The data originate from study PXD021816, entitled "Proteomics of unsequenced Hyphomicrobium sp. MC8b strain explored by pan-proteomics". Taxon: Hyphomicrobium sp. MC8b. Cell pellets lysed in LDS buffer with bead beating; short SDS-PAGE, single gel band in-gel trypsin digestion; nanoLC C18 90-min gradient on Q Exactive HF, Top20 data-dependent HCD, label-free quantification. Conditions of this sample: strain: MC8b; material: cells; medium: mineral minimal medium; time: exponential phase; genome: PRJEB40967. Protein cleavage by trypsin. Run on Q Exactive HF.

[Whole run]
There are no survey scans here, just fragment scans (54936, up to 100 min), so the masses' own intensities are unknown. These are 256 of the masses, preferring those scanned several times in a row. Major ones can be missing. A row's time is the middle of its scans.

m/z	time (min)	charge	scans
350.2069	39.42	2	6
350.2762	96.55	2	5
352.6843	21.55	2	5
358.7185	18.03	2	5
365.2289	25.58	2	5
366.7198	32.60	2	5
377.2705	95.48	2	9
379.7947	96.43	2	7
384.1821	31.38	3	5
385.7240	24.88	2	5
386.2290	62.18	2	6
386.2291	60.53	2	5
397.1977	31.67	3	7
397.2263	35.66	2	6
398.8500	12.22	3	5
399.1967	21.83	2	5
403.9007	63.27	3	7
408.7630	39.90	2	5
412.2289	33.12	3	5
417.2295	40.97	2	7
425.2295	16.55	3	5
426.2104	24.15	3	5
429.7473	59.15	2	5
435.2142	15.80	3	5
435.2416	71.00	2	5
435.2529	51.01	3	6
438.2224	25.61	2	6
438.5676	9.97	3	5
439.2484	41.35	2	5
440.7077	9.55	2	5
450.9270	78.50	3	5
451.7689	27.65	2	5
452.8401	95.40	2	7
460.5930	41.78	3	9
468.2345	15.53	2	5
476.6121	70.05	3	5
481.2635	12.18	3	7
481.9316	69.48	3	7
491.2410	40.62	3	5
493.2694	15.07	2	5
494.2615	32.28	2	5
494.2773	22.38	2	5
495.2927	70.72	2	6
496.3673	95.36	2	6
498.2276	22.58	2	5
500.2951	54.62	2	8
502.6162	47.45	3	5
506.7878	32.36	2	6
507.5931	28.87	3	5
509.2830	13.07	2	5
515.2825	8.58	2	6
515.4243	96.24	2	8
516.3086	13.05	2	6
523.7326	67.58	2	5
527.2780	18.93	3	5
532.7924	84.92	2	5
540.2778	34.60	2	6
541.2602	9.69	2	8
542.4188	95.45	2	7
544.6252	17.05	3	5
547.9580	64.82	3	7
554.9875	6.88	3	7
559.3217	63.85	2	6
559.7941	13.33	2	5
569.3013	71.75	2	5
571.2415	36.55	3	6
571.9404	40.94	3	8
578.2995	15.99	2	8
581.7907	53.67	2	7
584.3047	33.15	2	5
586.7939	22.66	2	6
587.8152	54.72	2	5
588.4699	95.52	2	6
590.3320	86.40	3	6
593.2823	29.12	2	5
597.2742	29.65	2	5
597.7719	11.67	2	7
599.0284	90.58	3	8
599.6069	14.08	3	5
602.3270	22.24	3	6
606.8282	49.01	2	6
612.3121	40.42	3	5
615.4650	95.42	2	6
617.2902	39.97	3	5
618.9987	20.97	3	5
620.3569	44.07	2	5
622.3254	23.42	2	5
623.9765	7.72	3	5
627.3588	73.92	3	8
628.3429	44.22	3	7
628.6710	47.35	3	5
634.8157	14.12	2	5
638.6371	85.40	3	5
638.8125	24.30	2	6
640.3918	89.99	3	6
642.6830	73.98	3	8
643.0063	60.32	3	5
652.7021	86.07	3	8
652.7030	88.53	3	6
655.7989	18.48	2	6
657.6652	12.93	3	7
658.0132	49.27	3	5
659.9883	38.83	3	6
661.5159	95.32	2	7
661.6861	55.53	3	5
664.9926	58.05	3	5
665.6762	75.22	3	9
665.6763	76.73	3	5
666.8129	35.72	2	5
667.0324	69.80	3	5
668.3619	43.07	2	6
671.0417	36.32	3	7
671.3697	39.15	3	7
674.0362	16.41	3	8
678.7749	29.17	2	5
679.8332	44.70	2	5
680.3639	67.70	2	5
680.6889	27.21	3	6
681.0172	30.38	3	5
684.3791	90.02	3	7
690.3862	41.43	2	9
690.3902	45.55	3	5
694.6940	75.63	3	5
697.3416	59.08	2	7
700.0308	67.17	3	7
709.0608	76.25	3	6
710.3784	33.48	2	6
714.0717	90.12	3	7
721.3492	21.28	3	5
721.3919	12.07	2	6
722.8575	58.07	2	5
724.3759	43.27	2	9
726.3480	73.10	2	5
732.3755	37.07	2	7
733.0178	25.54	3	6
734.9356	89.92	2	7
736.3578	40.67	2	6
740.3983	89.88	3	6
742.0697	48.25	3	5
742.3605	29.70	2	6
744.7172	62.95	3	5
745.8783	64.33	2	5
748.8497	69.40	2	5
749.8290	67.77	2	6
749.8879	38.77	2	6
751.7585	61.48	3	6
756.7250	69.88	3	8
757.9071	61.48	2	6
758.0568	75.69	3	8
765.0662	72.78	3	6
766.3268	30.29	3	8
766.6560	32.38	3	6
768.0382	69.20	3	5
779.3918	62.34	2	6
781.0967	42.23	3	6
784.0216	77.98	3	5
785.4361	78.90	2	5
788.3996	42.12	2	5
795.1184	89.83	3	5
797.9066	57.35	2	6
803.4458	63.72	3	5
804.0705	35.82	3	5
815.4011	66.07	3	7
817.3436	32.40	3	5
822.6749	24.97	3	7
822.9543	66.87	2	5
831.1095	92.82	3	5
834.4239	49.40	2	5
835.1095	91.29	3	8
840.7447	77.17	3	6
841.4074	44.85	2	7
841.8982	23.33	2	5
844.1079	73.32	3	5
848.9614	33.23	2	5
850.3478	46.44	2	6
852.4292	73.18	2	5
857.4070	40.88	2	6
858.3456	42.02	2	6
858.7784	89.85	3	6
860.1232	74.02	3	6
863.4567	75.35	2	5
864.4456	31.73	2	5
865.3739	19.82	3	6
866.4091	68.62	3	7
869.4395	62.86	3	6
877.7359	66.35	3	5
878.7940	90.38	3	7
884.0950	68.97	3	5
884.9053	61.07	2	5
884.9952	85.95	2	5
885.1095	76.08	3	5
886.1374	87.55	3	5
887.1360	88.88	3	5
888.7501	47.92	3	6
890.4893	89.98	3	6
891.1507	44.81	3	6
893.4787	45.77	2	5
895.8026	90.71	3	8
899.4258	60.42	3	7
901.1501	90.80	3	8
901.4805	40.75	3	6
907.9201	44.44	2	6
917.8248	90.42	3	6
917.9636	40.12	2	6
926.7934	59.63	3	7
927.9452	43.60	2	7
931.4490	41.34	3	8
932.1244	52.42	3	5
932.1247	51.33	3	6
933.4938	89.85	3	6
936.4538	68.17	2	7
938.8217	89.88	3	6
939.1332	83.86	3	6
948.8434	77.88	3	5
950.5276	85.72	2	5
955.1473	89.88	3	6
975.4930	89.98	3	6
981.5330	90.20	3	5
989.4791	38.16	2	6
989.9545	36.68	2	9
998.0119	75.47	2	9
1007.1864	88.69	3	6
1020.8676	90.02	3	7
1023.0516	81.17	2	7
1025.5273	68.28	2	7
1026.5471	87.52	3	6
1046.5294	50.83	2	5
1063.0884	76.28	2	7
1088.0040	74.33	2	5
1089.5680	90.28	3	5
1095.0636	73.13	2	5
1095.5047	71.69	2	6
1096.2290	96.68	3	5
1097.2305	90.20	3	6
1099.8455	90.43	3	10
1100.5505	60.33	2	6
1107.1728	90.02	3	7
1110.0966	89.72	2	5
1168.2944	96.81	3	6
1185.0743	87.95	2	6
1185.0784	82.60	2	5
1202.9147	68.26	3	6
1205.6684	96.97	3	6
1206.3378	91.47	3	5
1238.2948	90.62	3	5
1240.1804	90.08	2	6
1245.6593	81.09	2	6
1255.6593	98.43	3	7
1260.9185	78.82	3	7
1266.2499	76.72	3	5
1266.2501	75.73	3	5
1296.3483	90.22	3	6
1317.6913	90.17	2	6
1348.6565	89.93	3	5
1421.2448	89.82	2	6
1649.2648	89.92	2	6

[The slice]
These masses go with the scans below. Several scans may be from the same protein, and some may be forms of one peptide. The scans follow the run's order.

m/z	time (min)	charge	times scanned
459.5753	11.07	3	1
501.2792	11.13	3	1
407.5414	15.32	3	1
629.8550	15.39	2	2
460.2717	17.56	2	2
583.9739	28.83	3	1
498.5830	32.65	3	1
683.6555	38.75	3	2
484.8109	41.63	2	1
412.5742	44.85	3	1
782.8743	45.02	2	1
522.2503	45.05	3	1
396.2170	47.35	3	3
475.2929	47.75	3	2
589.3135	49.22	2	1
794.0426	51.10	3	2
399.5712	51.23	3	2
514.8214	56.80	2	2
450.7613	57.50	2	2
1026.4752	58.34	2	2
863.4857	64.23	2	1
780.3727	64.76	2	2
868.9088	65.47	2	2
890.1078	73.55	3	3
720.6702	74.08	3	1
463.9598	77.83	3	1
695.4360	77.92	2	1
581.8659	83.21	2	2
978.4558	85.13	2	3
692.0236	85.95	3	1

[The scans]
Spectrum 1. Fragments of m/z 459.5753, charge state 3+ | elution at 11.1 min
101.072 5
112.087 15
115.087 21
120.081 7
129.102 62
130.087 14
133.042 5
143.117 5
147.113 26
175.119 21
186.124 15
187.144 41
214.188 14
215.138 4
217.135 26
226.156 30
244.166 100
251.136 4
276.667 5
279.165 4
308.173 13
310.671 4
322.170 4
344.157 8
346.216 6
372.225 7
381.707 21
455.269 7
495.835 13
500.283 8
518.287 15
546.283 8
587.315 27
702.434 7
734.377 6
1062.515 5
Fragment annotation: 112.087 is immonium R-17 | 120.081 is immonium F | 129.102 is y1-18 | 130.087 is y1-17 | 133.042 is immonium C(cam) | 147.113 is y1 | 226.156 is y2-18 | 244.166 is y2 | 322.170 is b5^2 | 372.225 is y4 | 500.283 is y6 | 518.287 is a4 | 546.283 is b4 | 587.315 is y7 | 734.377 is y8 | 1062.515 is b10
Candidate: RKTC(cam)PFSGAGAPK
Match confidence: near certain, 99%
Source protein: Small ribosomal subunit protein bS18 (rpsR, A0A1I7NWH7, Hyphomicrobium facile)

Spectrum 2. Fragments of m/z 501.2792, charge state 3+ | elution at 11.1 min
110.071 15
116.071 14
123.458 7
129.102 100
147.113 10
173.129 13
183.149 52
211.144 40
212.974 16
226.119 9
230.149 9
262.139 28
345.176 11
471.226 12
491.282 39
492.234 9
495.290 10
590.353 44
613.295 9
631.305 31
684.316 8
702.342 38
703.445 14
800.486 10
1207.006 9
Fragment annotation: 129.102 is y1-18 | 147.113 is y1 | 226.119 is internal-GAP | 262.139 is y2 | 345.176 is internal-TKD | 491.282 is y4 | 590.353 is y5 | 613.295 is b7-18 | 631.305 is b7 | 702.342 is b8 | 800.486 is y7
Candidate: KGETGTGAPLVTKDK
Match confidence: near certain, 99%
Source protein: PQQ-dependent dehydrogenase, methanol/ethanol family (SAMN04488557_3747, A0A1I7NV91, Hyphomicrobium facile)

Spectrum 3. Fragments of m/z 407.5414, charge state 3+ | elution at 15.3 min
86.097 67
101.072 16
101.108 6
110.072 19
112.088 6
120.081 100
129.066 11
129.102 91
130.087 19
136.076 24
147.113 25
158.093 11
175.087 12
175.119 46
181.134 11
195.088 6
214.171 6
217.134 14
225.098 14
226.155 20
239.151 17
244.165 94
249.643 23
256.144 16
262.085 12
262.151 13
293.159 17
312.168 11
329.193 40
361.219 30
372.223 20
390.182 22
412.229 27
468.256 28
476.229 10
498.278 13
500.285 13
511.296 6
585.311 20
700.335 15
Against scan 1, the neutral mass is about 156.10 Da lighter. Shared peaks include that scan's y1, y2, y4 and y6. Shifted by that mass: scan 1's b4 to 390.182 (b3 here).
Fragment annotation: 101.108 is a1 | 120.081 is immonium F | 129.102 is y1-18 | 130.087 is y1-17 | 147.113 is y1 | 226.155 is y2-18 | 244.165 is y2 | 372.223 is y4 | 390.182 is b3 | 500.285 is y6
Candidate: KTC(cam)PFSGAGAPK
Match confidence: very likely, 90%
Source protein: Small ribosomal subunit protein bS18 (rpsR, A0A1I7NWH7, Hyphomicrobium facile)

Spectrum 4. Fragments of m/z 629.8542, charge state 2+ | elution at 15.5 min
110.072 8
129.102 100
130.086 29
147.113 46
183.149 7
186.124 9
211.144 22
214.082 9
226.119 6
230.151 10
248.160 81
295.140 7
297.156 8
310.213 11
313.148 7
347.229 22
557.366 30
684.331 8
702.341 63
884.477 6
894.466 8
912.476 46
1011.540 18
Compared with scan 2, this peptide measures about 243.12 Da lighter. The peaks in common include that scan's b8 and y1. Shifted by that mass: scan 2's y4 to 248.160 (y2 here), y5 to 347.229 (y3 here), y7 to 557.366 (y5 here).
Fragment annotation: 129.102 is y1-18 | 130.086 is y1-17 | 147.113 is y1 | 183.149 is internal-PL-28 | 186.124 is b2 | 211.144 is internal-PL | 226.119 is internal-GAP | 230.151 is y2-18 | 248.160 is y2 | 297.156 is b3-18 | 310.213 is internal-PLV | 347.229 is y3 | 557.366 is y5 | 684.331 is b8-18 | 702.341 is b8 | 884.477 is a10 | 894.466 is b10-18 | 912.476 is b10 | 1011.540 is b11
Candidate: KGETGTGAPLVTK
Match confidence: very likely, 90%
Source protein: PQQ-dependent dehydrogenase, methanol/ethanol family (SAMN04488557_3747, A0A1I7NV91, Hyphomicrobium facile)

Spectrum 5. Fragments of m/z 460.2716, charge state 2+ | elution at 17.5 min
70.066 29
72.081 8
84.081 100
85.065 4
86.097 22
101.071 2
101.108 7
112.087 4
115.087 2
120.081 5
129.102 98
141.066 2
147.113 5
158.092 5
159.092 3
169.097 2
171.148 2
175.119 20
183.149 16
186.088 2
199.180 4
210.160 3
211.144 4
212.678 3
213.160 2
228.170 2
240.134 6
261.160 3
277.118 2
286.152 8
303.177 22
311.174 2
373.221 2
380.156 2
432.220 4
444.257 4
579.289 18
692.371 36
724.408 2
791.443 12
Fragment annotation: nothing assigned
Candidate: unknown

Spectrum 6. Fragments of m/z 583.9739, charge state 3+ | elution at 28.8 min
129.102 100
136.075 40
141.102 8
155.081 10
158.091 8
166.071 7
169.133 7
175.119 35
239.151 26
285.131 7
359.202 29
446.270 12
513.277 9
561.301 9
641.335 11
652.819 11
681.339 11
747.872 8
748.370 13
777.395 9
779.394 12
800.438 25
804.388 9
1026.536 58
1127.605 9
Fragment annotation: 136.075 is immonium Y | 158.091 is y1-17 | 175.119 is y1 | 239.151 is b2-17 | 359.202 is y6^2 | 446.270 is y4 | 513.277 is b5 | 561.301 is y5 | 641.335 is b6 | 779.394 is b14-17^2 | 804.388 is b7
Candidate: VRAGEQYIDRDLASR at M+1
Match confidence: near certain, 99%
Source protein: DNA-binding response regulator, NarL/FixJ family, contains REC and HTH domains (SAMN04488557_1670, A0A1I7NDJ8, Hyphomicrobium facile)

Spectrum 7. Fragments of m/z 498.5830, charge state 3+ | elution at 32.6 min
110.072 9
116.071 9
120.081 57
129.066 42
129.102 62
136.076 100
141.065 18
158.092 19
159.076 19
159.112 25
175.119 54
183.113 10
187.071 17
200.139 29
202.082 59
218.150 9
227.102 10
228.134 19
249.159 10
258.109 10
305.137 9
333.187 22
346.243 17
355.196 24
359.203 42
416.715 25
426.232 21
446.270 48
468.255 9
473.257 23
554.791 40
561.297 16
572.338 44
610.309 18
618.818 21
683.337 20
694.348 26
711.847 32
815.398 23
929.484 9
Fragment annotation: 129.066 is b2 | 136.076 is immonium Y | 141.065 is internal-AS-18 | 158.092 is y1-17 | 159.076 is internal-AS | 175.119 is y1 | 187.071 is internal-GE | 258.109 is b3 | 333.187 is y3 | 359.203 is y6^2 | 416.715 is y7^2 | 446.270 is y4 | 473.257 is y8^2 | 554.791 is y9^2 | 561.297 is y5 | 610.309 is y10-17^2 | 618.818 is y10^2 | 683.337 is y11^2 | 711.847 is y12^2 | 815.398 is y7-17
Candidate: AGEQYIDRDLASR
Match confidence: near certain, 99%
Source protein: DNA-binding response regulator, NarL/FixJ family, contains REC and HTH domains (SAMN04488557_1670, A0A1I7NDJ8, Hyphomicrobium facile)

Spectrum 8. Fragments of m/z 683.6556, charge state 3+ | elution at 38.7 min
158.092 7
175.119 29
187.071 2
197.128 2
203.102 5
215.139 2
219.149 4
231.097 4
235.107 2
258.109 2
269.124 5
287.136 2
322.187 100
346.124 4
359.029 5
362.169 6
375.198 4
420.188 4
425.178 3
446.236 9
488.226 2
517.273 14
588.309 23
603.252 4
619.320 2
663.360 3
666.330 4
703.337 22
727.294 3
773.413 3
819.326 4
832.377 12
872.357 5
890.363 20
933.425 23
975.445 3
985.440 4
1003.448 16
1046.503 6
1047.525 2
Fragment annotation: nothing assigned
Candidate: unassigned

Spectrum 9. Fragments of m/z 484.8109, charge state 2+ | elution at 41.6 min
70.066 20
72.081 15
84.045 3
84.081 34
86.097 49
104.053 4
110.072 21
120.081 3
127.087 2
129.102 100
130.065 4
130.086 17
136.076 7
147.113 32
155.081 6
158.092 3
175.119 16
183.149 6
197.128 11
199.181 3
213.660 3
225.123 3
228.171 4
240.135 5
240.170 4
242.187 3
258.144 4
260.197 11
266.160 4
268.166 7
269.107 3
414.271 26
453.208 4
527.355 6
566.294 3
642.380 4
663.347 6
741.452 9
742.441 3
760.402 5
Fragment annotation: 70.066 is immonium P | 72.081 is immonium V | 84.081 is immonium K-17 | 86.097 is immonium L/I | 127.087 is internal-PG-28 | 129.102 is y1-18 | 130.086 is y1-17 | 147.113 is y1 | 155.081 is internal-PG | 228.171 is b2 | 242.187 is y2-18 | 260.197 is y2 | 268.166 is internal-LPG | 414.271 is y4 | 527.355 is y5 | 642.380 is y6 | 741.452 is y7
Candidate: VKVDLPGIK
Match confidence: near certain, 99%
Source protein: Uncharacterized protein (SAMN04488557_0418, A0A1I7MV72, Hyphomicrobium facile)

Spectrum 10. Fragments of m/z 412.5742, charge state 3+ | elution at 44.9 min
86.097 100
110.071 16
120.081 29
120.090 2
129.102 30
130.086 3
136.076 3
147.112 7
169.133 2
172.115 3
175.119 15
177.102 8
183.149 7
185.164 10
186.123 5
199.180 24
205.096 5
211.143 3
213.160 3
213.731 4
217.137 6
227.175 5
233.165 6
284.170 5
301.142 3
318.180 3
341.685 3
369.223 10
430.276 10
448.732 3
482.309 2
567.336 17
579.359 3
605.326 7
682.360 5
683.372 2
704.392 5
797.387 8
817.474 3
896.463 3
Fragment annotation: 86.097 is immonium L/I | 110.071 is immonium H | 175.119 is y1 | 185.164 is internal-IV-28 | 199.180 is a2 | 213.160 is internal-IV | 227.175 is b2 | 284.170 is y5^2 | 341.685 is y6^2 | 430.276 is y4 | 448.732 is y8^2 | 567.336 is y5 | 682.360 is y6 | 797.387 is y7 | 896.463 is y8
Candidate: ILIVDDHGVVR
Match confidence: near certain, 99%
Source protein: DNA-binding response regulator, NarL/FixJ family, contains REC and HTH domains (SAMN04488557_1670, A0A1I7NDJ8, Hyphomicrobium facile)

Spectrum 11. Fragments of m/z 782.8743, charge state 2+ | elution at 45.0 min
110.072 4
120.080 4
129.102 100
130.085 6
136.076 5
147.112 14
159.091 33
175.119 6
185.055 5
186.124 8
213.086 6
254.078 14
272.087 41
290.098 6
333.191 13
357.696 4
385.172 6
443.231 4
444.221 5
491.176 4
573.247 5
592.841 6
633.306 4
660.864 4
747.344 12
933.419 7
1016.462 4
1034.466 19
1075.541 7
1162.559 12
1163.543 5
Fragment annotation: 129.102 is y1-18 | 130.085 is y1-17 | 147.112 is y1 | 159.091 is immonium W | 185.055 is b2-18 | 272.087 is b3-18 | 290.098 is b3 | 333.191 is y2 | 385.172 is b4-18 | 444.221 is y3-17 | 747.344 is y6 | 933.419 is y7 | 1016.462 is y8-18 | 1034.466 is y8 | 1162.559 is y9
Candidate: DSSLKTWNGDQWK
Match confidence: near certain, 99%
Source protein: PQQ-dependent dehydrogenase, methanol/ethanol family (SAMN04488557_3747, A0A1I7NV91, Hyphomicrobium facile)

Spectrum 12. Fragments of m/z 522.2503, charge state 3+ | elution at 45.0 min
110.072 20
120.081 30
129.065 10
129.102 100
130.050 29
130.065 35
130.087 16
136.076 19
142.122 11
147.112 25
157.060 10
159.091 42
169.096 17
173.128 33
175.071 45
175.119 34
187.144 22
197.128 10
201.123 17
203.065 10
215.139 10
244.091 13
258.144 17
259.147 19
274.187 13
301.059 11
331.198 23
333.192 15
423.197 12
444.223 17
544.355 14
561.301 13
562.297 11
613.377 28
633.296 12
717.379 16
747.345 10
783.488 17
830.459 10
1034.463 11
Same neutral mass as scan 11, at another charge and at about the same time. Recurring here: that scan's y1, y2, y6 and y8.
Fragment annotation: 129.102 is y1-18 | 130.087 is y1-17 | 147.112 is y1 | 159.091 is immonium W | 175.071 is a2 | 203.065 is b2 | 333.192 is y2 | 444.223 is y3-17 | 633.296 is y5 | 747.345 is y6 | 1034.463 is y8
Candidate: DSSLKTWNGDQWK
Match confidence: near certain, 99%
Source protein: PQQ-dependent dehydrogenase, methanol/ethanol family (SAMN04488557_3747, A0A1I7NV91, Hyphomicrobium facile)

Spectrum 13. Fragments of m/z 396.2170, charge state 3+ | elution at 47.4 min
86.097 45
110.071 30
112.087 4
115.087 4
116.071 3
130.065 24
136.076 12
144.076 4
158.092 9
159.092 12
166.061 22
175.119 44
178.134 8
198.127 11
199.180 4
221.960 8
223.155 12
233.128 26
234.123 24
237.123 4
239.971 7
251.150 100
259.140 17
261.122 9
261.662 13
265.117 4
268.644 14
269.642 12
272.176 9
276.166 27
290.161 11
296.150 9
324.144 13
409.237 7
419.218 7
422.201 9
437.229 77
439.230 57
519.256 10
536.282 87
Fragment annotation: nothing assigned
Candidate: no reliable match

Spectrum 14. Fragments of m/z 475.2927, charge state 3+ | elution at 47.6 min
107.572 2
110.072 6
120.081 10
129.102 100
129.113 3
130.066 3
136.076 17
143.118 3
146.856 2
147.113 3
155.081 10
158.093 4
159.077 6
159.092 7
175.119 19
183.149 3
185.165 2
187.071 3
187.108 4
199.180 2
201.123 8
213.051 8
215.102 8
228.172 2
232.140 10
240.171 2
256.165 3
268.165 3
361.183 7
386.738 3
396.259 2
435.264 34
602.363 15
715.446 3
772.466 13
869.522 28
Compared with scan 9, the neutral mass is about 455.25 Da heavier. Recurring here: that scan's b2. Shifted by that mass: scan 9's y1 to 602.363 (y5 here), y2 to 715.446 (y6 here), y4 to 869.522 (y8 here).
Fragment annotation: 129.113 is immonium R | 158.093 is y1-17 | 175.119 is y1 | 228.172 is b2 | 232.140 is y2 | 268.165 is internal-LPG | 361.183 is y3 | 386.738 is y7^2 | 396.259 is internal-PGIK | 435.264 is y8^2 | 602.363 is y5 | 715.446 is y6 | 772.466 is y7 | 869.522 is y8
Candidate: VKVDLPGIKIEGR
Match confidence: near certain, 98%
Source protein: Uncharacterized protein (SAMN04488557_0418, A0A1I7MV72, Hyphomicrobium facile)

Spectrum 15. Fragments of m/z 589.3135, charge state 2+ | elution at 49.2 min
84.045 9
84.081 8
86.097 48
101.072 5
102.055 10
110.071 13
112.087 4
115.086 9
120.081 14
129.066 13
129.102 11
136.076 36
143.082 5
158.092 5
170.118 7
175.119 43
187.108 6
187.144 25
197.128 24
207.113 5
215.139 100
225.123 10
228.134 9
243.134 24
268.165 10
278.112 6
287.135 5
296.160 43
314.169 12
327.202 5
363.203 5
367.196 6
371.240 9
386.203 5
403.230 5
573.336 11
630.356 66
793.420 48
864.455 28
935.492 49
Fragment annotation: 84.045 is immonium E-18 | 86.097 is immonium L/I | 102.055 is a1 | 112.087 is immonium R-17 | 115.086 is internal-AA-28 | 136.076 is immonium Y | 143.082 is internal-AA | 158.092 is y1-17 | 175.119 is y1 | 215.139 is a2 | 225.123 is b2-18 | 228.134 is internal-GGL | 243.134 is b2 | 278.112 is internal-YGG | 287.135 is y2-17 | 296.160 is b3-18 | 314.169 is b3 | 327.202 is internal-GGLV | 367.196 is b4-18 | 386.203 is y3-17 | 403.230 is y3 | 573.336 is y5 | 630.356 is y6 | 793.420 is y7 | 864.455 is y8 | 935.492 is y9
Candidate: EIAAYGGLVER
Match confidence: near certain, 99%
Source protein: NADH dehydrogenase subunit M (SAMN04488557_2055, A0A1I7NGA8, Hyphomicrobium facile)

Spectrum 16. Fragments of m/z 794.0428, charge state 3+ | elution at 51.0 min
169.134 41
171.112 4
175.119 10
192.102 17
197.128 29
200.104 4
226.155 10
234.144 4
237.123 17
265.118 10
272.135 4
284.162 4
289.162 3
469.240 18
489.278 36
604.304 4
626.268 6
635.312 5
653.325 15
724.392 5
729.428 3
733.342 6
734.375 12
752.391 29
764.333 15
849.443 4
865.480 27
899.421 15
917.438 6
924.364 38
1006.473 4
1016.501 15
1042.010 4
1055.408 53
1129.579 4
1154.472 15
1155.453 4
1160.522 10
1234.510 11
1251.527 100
Fragment annotation: 169.134 is internal-PV-28 | 175.119 is y1 | 197.128 is internal-PV | 226.155 is internal-PK | 237.123 is a2 | 265.118 is b2 | 272.135 is y2-17 | 284.162 is internal-PSV | 289.162 is y2 | 469.240 is internal-PKQD | 489.278 is y4 | 604.304 is y5 | 626.268 is y10^2 | 653.325 is internal-PKQDPS | 733.342 is b6 | 764.333 is y6 | 899.421 is b8-18 | 917.438 is b8 | 924.364 is y7 | 1016.501 is b9 | 1055.408 is y8 | 1129.579 is b10 | 1154.472 is y9 | 1234.510 is y10-17 | 1251.527 is y10
Candidate: YTPKQDPSVIPVMC(cam)C(cam)DTVNR
Match confidence: near certain, 99%
Source protein: PQQ-dependent dehydrogenase, methanol/ethanol family (SAMN04488557_3747, A0A1I7NV91, Hyphomicrobium facile)

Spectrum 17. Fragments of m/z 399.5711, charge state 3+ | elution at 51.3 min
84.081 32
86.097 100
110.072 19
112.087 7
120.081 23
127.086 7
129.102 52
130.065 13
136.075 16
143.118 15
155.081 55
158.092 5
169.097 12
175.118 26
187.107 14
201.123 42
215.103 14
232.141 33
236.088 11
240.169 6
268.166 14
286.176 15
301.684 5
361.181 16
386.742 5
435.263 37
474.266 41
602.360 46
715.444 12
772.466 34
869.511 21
Relative to scan 14, the neutral mass is about 227.16 Da lighter. The peaks in common include scan 14's y1, y2, y3, y5, y6, y7, y8 and y8^2.
Fragment annotation: 84.081 is immonium K-17 | 86.097 is immonium L/I | 112.087 is immonium R-17 | 127.086 is internal-PG-28 | 155.081 is internal-PG | 158.092 is y1-17 | 175.118 is y1 | 187.107 is a2 | 215.103 is b2 | 232.141 is y2 | 268.166 is internal-LPG | 301.684 is y5^2 | 361.181 is y3 | 435.263 is y8^2 | 474.266 is y4 | 602.360 is y5 | 715.444 is y6 | 772.466 is y7 | 869.511 is y8
Candidate: VDLPGIKIEGR
Match confidence: near certain, 99%
Source protein: Uncharacterized protein (SAMN04488557_0418, A0A1I7MV72, Hyphomicrobium facile)

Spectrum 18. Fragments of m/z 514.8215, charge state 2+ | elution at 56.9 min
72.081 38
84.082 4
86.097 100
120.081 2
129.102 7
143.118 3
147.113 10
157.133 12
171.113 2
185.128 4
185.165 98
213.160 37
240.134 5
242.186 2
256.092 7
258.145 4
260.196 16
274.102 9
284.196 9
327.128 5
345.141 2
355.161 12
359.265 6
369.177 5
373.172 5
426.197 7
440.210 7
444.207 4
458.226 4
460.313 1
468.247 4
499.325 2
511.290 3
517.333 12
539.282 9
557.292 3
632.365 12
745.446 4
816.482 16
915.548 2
Fragment annotation: 72.081 is immonium V | 84.082 is immonium K-17 | 86.097 is immonium L/I | 129.102 is y1-18 | 143.118 is internal-VA-28 | 147.113 is y1 | 171.113 is internal-VA | 185.165 is a2 | 213.160 is b2 | 240.134 is internal-EK-18 | 242.186 is y2-18 | 258.145 is internal-EK | 260.196 is y2 | 284.196 is b3 | 499.325 is y4-18 | 517.333 is y4 | 745.446 is y6 | 816.482 is y7 | 915.548 is y8
Candidate: LVAEVEKLK
Match confidence: near certain, 99%
Source protein: Acyl-CoA reductase (SAMN04488557_0195, A0A1I7MTY6, Hyphomicrobium facile)

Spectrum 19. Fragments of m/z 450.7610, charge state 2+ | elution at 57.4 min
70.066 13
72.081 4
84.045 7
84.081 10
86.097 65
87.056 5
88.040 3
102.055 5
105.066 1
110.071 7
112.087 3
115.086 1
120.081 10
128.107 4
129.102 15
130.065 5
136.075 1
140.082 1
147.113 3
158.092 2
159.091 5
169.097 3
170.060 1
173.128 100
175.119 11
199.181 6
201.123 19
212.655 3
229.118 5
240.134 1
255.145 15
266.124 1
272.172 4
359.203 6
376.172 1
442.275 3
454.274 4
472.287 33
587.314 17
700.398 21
Fragment annotation: 70.066 is immonium P | 86.097 is immonium L/I | 88.040 is immonium D | 112.087 is immonium R-17 | 158.092 is y1-17 | 173.128 is a2 | 175.119 is y1 | 201.123 is b2 | 229.118 is internal-LD | 255.145 is y2-17 | 272.172 is y2 | 359.203 is y3 | 454.274 is y4-18 | 472.287 is y4 | 587.314 is y5 | 700.398 is y6
Candidate: SILDLSPR
Match confidence: near certain, 99%
Source protein: a variant or close relative of NADH dehydrogenase subunit M (SAMN04488557_2055, A0A1I7NGA8, Hyphomicrobium facile)

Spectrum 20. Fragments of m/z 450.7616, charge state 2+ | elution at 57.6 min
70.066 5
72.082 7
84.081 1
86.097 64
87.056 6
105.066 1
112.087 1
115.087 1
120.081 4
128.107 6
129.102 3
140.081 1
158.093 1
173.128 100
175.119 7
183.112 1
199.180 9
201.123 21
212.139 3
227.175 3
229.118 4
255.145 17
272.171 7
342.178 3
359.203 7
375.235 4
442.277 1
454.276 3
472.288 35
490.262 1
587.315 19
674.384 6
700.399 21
The same precursor as scan 19 and at about the same time. The peaks in common include that scan's b2, y1, y2, y3, y4, y5 and y6.
Fragment annotation: 70.066 is immonium P | 86.097 is immonium L/I | 112.087 is immonium R-17 | 158.093 is y1-17 | 173.128 is a2 | 175.119 is y1 | 183.112 is b2-18 | 199.180 is internal-IL-28 | 201.123 is b2 | 227.175 is internal-IL | 229.118 is internal-LD | 255.145 is y2-17 | 272.171 is y2 | 342.178 is y3-17 | 359.203 is y3 | 454.276 is y4-18 | 472.288 is y4 | 587.315 is y5 | 700.399 is y6
Candidate: SILDLSPR
Match confidence: near certain, 99%
Source protein: a variant or close relative of NADH dehydrogenase subunit M (SAMN04488557_2055, A0A1I7NGA8, Hyphomicrobium facile)

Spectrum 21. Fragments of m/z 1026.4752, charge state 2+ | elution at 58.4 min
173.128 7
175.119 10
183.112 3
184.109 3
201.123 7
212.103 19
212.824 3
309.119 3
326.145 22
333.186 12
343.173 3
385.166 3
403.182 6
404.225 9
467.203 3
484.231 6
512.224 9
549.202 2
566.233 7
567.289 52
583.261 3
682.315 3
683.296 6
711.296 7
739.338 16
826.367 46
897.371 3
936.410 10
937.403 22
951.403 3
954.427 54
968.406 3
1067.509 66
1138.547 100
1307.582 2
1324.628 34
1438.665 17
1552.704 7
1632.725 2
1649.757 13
Fragment annotation: 173.128 is a2 | 175.119 is y1 | 183.112 is b2-18 | 184.109 is internal-PN-28 | 201.123 is b2 | 212.103 is internal-PN | 326.145 is internal-PNN | 333.186 is y3 | 404.225 is y4 | 512.224 is internal-PNNW | 567.289 is y5 | 583.261 is internal-PNNWA | 682.315 is y6 | 739.338 is y7 | 826.367 is y8 | 936.410 is y9-18 | 937.403 is y9-17 | 954.427 is y9
Candidate: LSADPNNWAQQSGDYAGTR at M+1
Match confidence: very likely, 85%
Source protein: PQQ-dependent dehydrogenase, methanol/ethanol family (SAMN04488557_3747, A0A1I7NV91, Hyphomicrobium facile)

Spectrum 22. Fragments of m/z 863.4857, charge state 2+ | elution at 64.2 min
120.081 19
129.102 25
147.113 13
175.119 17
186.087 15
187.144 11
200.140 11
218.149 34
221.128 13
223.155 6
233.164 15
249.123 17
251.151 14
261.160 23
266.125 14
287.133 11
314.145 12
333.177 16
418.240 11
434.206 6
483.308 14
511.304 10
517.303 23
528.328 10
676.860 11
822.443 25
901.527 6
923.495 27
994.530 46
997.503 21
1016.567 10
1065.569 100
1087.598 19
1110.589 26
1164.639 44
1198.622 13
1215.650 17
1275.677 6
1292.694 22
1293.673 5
Fragment annotation: 120.081 is immonium F | 129.102 is y1-18 | 147.113 is y1 | 200.140 is y2-18 | 218.149 is y2 | 233.164 is a2 | 261.160 is b2 | 333.177 is y3 | 483.308 is a4 | 511.304 is b4 | 517.303 is y5 | 676.860 is y13^2 | 901.527 is y9 | 997.503 is b9 | 1016.567 is y10 | 1087.598 is y11 | 1110.589 is b10 | 1198.622 is y12-17 | 1215.650 is y12
Candidate: IFLHQADTALVALDAK
Match confidence: very likely, 90%
Source protein: PQQ-dependent dehydrogenase, methanol/ethanol family (SAMN04488557_3747, A0A1I7NV91, Hyphomicrobium facile)

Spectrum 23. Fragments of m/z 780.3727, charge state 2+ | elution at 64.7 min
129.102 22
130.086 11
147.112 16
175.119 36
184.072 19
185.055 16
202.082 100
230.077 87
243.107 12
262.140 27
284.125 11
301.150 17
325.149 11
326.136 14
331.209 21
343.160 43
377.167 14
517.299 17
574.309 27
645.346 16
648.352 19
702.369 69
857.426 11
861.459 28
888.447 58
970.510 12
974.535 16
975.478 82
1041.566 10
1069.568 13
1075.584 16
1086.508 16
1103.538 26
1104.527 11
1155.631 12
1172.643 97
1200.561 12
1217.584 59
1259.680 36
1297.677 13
Fragment annotation: nothing assigned
Candidate: no confident match

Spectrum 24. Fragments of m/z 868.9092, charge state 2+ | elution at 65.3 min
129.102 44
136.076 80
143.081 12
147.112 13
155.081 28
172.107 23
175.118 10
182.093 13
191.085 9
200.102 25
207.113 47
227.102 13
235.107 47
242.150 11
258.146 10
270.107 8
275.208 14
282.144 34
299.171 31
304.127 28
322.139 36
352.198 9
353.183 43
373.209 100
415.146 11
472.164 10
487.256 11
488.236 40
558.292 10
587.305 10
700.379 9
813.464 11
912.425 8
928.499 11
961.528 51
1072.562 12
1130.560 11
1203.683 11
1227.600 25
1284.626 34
Fragment annotation: 129.102 is y1-18 | 136.076 is immonium Y | 147.112 is y1 | 155.081 is internal-GP | 207.113 is a2 | 227.102 is internal-PE | 235.107 is b2 | 258.146 is y2-18 | 270.107 is internal-GPD | 304.127 is b3-18 | 322.139 is b3 | 373.209 is y3 | 415.146 is internal-PDSD | 488.236 is y4 | 587.305 is y5 | 700.379 is y6 | 813.464 is y7 | 928.499 is y8 | 1130.560 is y10 | 1227.600 is y11 | 1284.626 is y12
Candidate: AYSMGPDSDILVDPEK
Match confidence: near certain, 99%
Source protein: PQQ-dependent dehydrogenase, methanol/ethanol family (SAMN04488557_3747, A0A1I7NV91, Hyphomicrobium facile)

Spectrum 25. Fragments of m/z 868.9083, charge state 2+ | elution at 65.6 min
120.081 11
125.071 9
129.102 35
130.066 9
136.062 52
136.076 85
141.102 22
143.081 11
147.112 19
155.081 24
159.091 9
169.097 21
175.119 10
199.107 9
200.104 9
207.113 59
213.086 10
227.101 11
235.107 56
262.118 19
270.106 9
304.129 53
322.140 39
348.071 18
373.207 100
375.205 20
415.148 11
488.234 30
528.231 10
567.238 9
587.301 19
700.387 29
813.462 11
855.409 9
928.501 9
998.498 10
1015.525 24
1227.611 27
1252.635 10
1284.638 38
The same precursor as scan 24 and at about the same time. The peaks in common include scan 24's y3, y4, y5, y6, y7, y8, y11 and y12.
Fragment annotation: 129.102 is y1-18 | 136.076 is immonium Y | 147.112 is y1 | 155.081 is internal-GP | 199.107 is internal-PE-28 | 207.113 is a2 | 213.086 is internal-PD | 227.101 is internal-PE | 235.107 is b2 | 270.106 is internal-GPD | 304.129 is b3-18 | 322.140 is b3 | 373.207 is y3 | 415.148 is internal-PDSD | 488.234 is y4 | 528.231 is internal-PDSDI | 587.301 is y5 | 700.387 is y6 | 813.462 is y7 | 928.501 is y8 | 998.498 is y9-17 | 1015.525 is y9 | 1227.611 is y11 | 1284.638 is y12
Candidate: AYSMGPDSDILVDPEK
Match confidence: near certain, 99%
Source protein: PQQ-dependent dehydrogenase, methanol/ethanol family (SAMN04488557_3747, A0A1I7NV91, Hyphomicrobium facile)

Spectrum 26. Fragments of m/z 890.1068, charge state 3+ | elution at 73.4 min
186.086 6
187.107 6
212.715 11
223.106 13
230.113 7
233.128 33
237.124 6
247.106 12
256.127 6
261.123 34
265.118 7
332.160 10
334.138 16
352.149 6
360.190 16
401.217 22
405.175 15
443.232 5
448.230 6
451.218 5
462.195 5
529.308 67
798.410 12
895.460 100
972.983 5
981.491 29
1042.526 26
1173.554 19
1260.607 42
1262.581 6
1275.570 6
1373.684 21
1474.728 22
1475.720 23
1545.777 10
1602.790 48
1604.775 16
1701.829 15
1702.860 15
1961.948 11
Fragment annotation: 186.086 is internal-GQ | 187.107 is b2 | 230.113 is internal-TAG | 233.128 is internal-PY-28 | 237.124 is internal-YT-28 | 247.106 is internal-YT-18 | 261.123 is internal-PY | 265.118 is internal-YT | 332.160 is b3-18 | 334.138 is internal-SYT-18 | 352.149 is internal-SYT | 360.190 is internal-PYV | 448.230 is y8^2 | 451.218 is b4 | 529.308 is y4 | 798.410 is y7 | 895.460 is y8 | 972.983 is y18-17^2 | 981.491 is y18^2 | 1042.526 is y9 | 1173.554 is y10 | 1260.607 is y11 | 1373.684 is y12 | 1474.728 is y13 | 1475.720 is y13 isotope | 1545.777 is y14 | 1602.790 is y15 | 1961.948 is y18
Candidate: VSYTAGQPYVGATLSMFPGPDEPKR
Match confidence: near certain, 99%
Source protein: PQQ-dependent dehydrogenase, methanol/ethanol family (SAMN04488557_3747, A0A1I7NV91, Hyphomicrobium facile)

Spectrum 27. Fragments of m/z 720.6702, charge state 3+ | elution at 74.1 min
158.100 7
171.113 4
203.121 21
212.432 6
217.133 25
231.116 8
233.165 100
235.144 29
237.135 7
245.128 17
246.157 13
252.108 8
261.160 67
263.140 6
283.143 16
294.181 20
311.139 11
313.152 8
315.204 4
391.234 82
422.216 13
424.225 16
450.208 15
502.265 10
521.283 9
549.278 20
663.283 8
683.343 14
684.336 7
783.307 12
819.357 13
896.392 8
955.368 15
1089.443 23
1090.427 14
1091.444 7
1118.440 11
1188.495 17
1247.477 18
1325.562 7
Fragment annotation: 217.133 is internal-PF-28 | 233.165 is a2 | 235.144 is internal-YV-28 | 237.135 is internal-HV | 245.128 is internal-PF | 252.108 is internal-NH | 261.160 is b2 | 263.140 is internal-YV | 283.143 is internal-FY-28 | 294.181 is y2 | 311.139 is internal-FY | 313.152 is internal-PTN | 391.234 is y3 | 424.225 is b3 | 450.208 is internal-PTNH | 502.265 is y4-18 | 549.278 is internal-PTNHV | 663.283 is y10^2 | 683.343 is y5 | 819.357 is y13^2 | 1089.443 is y8 | 1188.495 is y9 | 1325.562 is y10
Candidate: LFYVPTNHVC(cam)MDYEPFK
Match confidence: near certain, 99%
Source protein: PQQ-dependent dehydrogenase, methanol/ethanol family (SAMN04488557_3747, A0A1I7NV91, Hyphomicrobium facile)

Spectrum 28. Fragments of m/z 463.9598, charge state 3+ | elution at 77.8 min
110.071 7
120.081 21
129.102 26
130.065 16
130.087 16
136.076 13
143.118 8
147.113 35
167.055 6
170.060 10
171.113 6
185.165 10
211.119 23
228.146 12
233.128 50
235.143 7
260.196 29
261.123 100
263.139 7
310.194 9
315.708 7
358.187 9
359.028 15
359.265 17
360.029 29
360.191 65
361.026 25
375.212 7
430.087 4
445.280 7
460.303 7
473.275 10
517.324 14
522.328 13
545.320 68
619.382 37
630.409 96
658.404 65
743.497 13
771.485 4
Fragment annotation: 120.081 is immonium F | 129.102 is y1-18 | 130.087 is y1-17 | 136.076 is immonium Y | 143.118 is internal-LG-28 | 147.113 is y1 | 171.113 is internal-LG | 211.119 is b2-17 | 228.146 is b2 | 233.128 is internal-PY-28 | 235.143 is internal-YV-28 | 260.196 is y2 | 261.123 is internal-PY | 263.139 is internal-YV | 310.194 is y5^2 | 358.187 is b3-17 | 359.265 is y3 | 360.191 is internal-PYV | 375.212 is b3 | 473.275 is internal-LPYV | 517.324 is a5 | 522.328 is y4 | 545.320 is b5 | 619.382 is y5 | 630.409 is a6 | 658.404 is b6 | 743.497 is a7 | 771.485 is b7
Candidate: ARFLGLLPYVIK
Match confidence: near certain, 99%
Source protein: Small ribosomal subunit protein bS18 (rpsR, A0A1I7NWH7, Hyphomicrobium facile)

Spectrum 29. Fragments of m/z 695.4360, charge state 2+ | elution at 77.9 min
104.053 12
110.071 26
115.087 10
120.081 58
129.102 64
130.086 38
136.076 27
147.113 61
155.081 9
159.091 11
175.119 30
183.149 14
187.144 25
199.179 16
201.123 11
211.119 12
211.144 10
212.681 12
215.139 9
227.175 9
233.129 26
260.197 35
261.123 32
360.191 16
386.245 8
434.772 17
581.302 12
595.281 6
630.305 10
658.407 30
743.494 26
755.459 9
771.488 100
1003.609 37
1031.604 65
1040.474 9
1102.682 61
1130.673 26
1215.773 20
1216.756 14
The same neutral mass as scan 28, at another charge and at about the same time. Shared peaks include that scan's b6, b7, y1 and y2.
Fragment annotation: 120.081 is immonium F | 129.102 is y1-18 | 130.086 is y1-17 | 136.076 is immonium Y | 147.113 is y1 | 183.149 is internal-LP-28 | 199.179 is internal-LL-28 | 211.119 is b2-17 | 211.144 is internal-LP | 227.175 is internal-LL | 233.129 is internal-PY-28 | 260.197 is y2 | 261.123 is internal-PY | 360.191 is internal-PYV | 386.245 is b7^2 | 434.772 is b8^2 | 658.407 is b6 | 743.494 is a7 | 771.488 is b7 | 1003.609 is a9 | 1031.604 is b9 | 1102.682 is a10 | 1130.673 is b10
Candidate: ARFLGLLPYVIK
Match confidence: near certain, 99%
Source protein: Small ribosomal subunit protein bS18 (rpsR, A0A1I7NWH7, Hyphomicrobium facile)

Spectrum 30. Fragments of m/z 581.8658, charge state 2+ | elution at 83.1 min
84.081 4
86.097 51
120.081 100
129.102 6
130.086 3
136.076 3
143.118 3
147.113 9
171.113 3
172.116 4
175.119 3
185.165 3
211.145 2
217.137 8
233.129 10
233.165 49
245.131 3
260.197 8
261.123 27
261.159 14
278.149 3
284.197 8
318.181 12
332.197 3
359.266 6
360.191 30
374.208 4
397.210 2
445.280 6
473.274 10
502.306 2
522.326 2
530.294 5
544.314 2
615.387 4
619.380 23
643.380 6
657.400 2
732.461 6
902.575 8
Against scan 28, this peptide measures about 227.14 Da lighter. Recurring here: that scan's y1, y2, y3, y4 and y5. Shifted by that mass: scan 28's b5 to 318.181 (b3 here).
Fragment annotation: 84.081 is immonium K-17 | 86.097 is immonium L/I | 120.081 is immonium F | 129.102 is y1-18 | 130.086 is y1-17 | 136.076 is immonium Y | 143.118 is internal-LG-28 | 147.113 is y1 | 171.113 is internal-LG | 211.145 is internal-LP | 233.129 is internal-PY-28 | 233.165 is a2 | 260.197 is y2 | 261.123 is internal-PY | 261.159 is b2 | 284.197 is internal-LGL | 318.181 is b3 | 359.266 is y3 | 360.191 is internal-PYV | 374.208 is internal-LPY | 473.274 is internal-LPYV | 522.326 is y4 | 619.380 is y5 | 732.461 is y6 | 902.575 is y8
Candidate: FLGLLPYVIK
Match confidence: near certain, 99%
Source protein: Small ribosomal subunit protein bS18 (rpsR, A0A1I7NWH7, Hyphomicrobium facile)

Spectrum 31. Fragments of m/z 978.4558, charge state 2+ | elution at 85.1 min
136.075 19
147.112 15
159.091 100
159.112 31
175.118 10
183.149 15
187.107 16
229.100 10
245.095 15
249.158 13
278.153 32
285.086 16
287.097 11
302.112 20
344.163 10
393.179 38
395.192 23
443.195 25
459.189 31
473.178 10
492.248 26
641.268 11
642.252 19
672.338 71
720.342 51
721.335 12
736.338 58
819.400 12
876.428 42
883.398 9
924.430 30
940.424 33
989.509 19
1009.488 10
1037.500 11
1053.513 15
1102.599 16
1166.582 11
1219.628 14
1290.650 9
Fragment annotation: nothing assigned
Candidate: no confident match

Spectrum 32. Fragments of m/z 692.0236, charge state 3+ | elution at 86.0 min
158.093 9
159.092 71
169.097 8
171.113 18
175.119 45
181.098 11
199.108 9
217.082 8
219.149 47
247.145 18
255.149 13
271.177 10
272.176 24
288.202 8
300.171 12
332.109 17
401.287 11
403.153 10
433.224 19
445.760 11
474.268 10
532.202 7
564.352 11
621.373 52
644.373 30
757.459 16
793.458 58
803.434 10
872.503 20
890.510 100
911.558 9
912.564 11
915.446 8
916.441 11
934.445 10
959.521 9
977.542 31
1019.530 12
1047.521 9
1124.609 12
Fragment annotation: nothing assigned
Candidate: not identified

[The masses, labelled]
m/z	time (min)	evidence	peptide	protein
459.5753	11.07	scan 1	RKTC(cam)PFSGAGAPK	rpsR
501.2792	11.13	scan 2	KGETGTGAPLVTKDK	PQQ-dependent dehydrogenase, methanol/ethanol family (A0A1I7NV91)
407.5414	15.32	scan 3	KTC(cam)PFSGAGAPK	rpsR
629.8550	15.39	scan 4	KGETGTGAPLVTK	PQQ-dependent dehydrogenase, methanol/ethanol family (A0A1I7NV91)
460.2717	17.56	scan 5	not assigned	-
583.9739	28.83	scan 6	VRAGEQYIDRDLASR at M+1	DNA-binding response regulator, NarL/FixJ family, contains REC and HTH domains (A0A1I7NDJ8)
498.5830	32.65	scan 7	AGEQYIDRDLASR	DNA-binding response regulator, NarL/FixJ family, contains REC and HTH domains (A0A1I7NDJ8)
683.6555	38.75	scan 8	not assigned	-
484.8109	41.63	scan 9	VKVDLPGIK	Uncharacterized protein (A0A1I7MV72)
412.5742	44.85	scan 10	ILIVDDHGVVR	DNA-binding response regulator, NarL/FixJ family, contains REC and HTH domains (A0A1I7NDJ8)
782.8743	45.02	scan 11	DSSLKTWNGDQWK	PQQ-dependent dehydrogenase, methanol/ethanol family (A0A1I7NV91)
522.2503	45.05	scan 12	DSSLKTWNGDQWK	PQQ-dependent dehydrogenase, methanol/ethanol family (A0A1I7NV91)
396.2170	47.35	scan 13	not assigned	-
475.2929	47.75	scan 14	VKVDLPGIKIEGR	Uncharacterized protein (A0A1I7MV72)
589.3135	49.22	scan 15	EIAAYGGLVER	NADH dehydrogenase subunit M (A0A1I7NGA8)
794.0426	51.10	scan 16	YTPKQDPSVIPVMC(cam)C(cam)DTVNR	PQQ-dependent dehydrogenase, methanol/ethanol family (A0A1I7NV91)
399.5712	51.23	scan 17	VDLPGIKIEGR	Uncharacterized protein (A0A1I7MV72)
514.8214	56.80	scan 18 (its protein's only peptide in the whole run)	LVAEVEKLK	Acyl-CoA reductase (A0A1I7MTY6) (rests on one peptide)
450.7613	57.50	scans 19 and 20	SILDLSPR	a variant or close relative of NADH dehydrogenase subunit M (A0A1I7NGA8)
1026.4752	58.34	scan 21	LSADPNNWAQQSGDYAGTR at M+1	PQQ-dependent dehydrogenase, methanol/ethanol family (A0A1I7NV91)
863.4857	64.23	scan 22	IFLHQADTALVALDAK	PQQ-dependent dehydrogenase, methanol/ethanol family (A0A1I7NV91)
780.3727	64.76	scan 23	not assigned	-
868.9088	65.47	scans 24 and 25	AYSMGPDSDILVDPEK	PQQ-dependent dehydrogenase, methanol/ethanol family (A0A1I7NV91)
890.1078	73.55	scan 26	VSYTAGQPYVGATLSMFPGPDEPKR	PQQ-dependent dehydrogenase, methanol/ethanol family (A0A1I7NV91)
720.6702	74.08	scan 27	LFYVPTNHVC(cam)MDYEPFK	PQQ-dependent dehydrogenase, methanol/ethanol family (A0A1I7NV91)
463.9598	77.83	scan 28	ARFLGLLPYVIK	rpsR
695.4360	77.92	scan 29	ARFLGLLPYVIK	rpsR
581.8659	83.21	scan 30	FLGLLPYVIK	rpsR
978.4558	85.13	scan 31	not assigned	-
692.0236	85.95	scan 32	not assigned	-

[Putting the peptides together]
- Scans 1, 3, 28, 29 and 30: 4 peptides of Small ribosomal subunit protein bS18 (rpsR, A0A1I7NWH7, Hyphomicrobium facile). These scans cover residues 19-31 and 73-84 of its 84 residues.
- Scans 2, 4, 11, 12, 16, 21, 22, 24, 25, 26 and 27: 9 peptides of PQQ-dependent dehydrogenase, methanol/ethanol family (SAMN04488557_3747, A0A1I7NV91, Hyphomicrobium facile). These scans cover residues 29-47, 112-131, 140-155, 170-184, 214-229, 240-252 and 437-478 of its 608 residues.
- Scans 6, 7 and 10: 3 peptides of DNA-binding response regulator, NarL/FixJ family, contains REC and HTH domains (SAMN04488557_1670, A0A1I7NDJ8, Hyphomicrobium facile). These scans cover residues 3-13 and 116-130 of its 205 residues.
- Scans 9, 14 and 17: 3 peptides of Uncharacterized protein (SAMN04488557_0418, A0A1I7MV72, Hyphomicrobium facile). These scans cover residues 30-42 of its 42 residues.
- Scans 15, 19 and 20: 2 peptides of NADH dehydrogenase subunit M (SAMN04488557_2055, A0A1I7NGA8, Hyphomicrobium facile) or of its close relatives.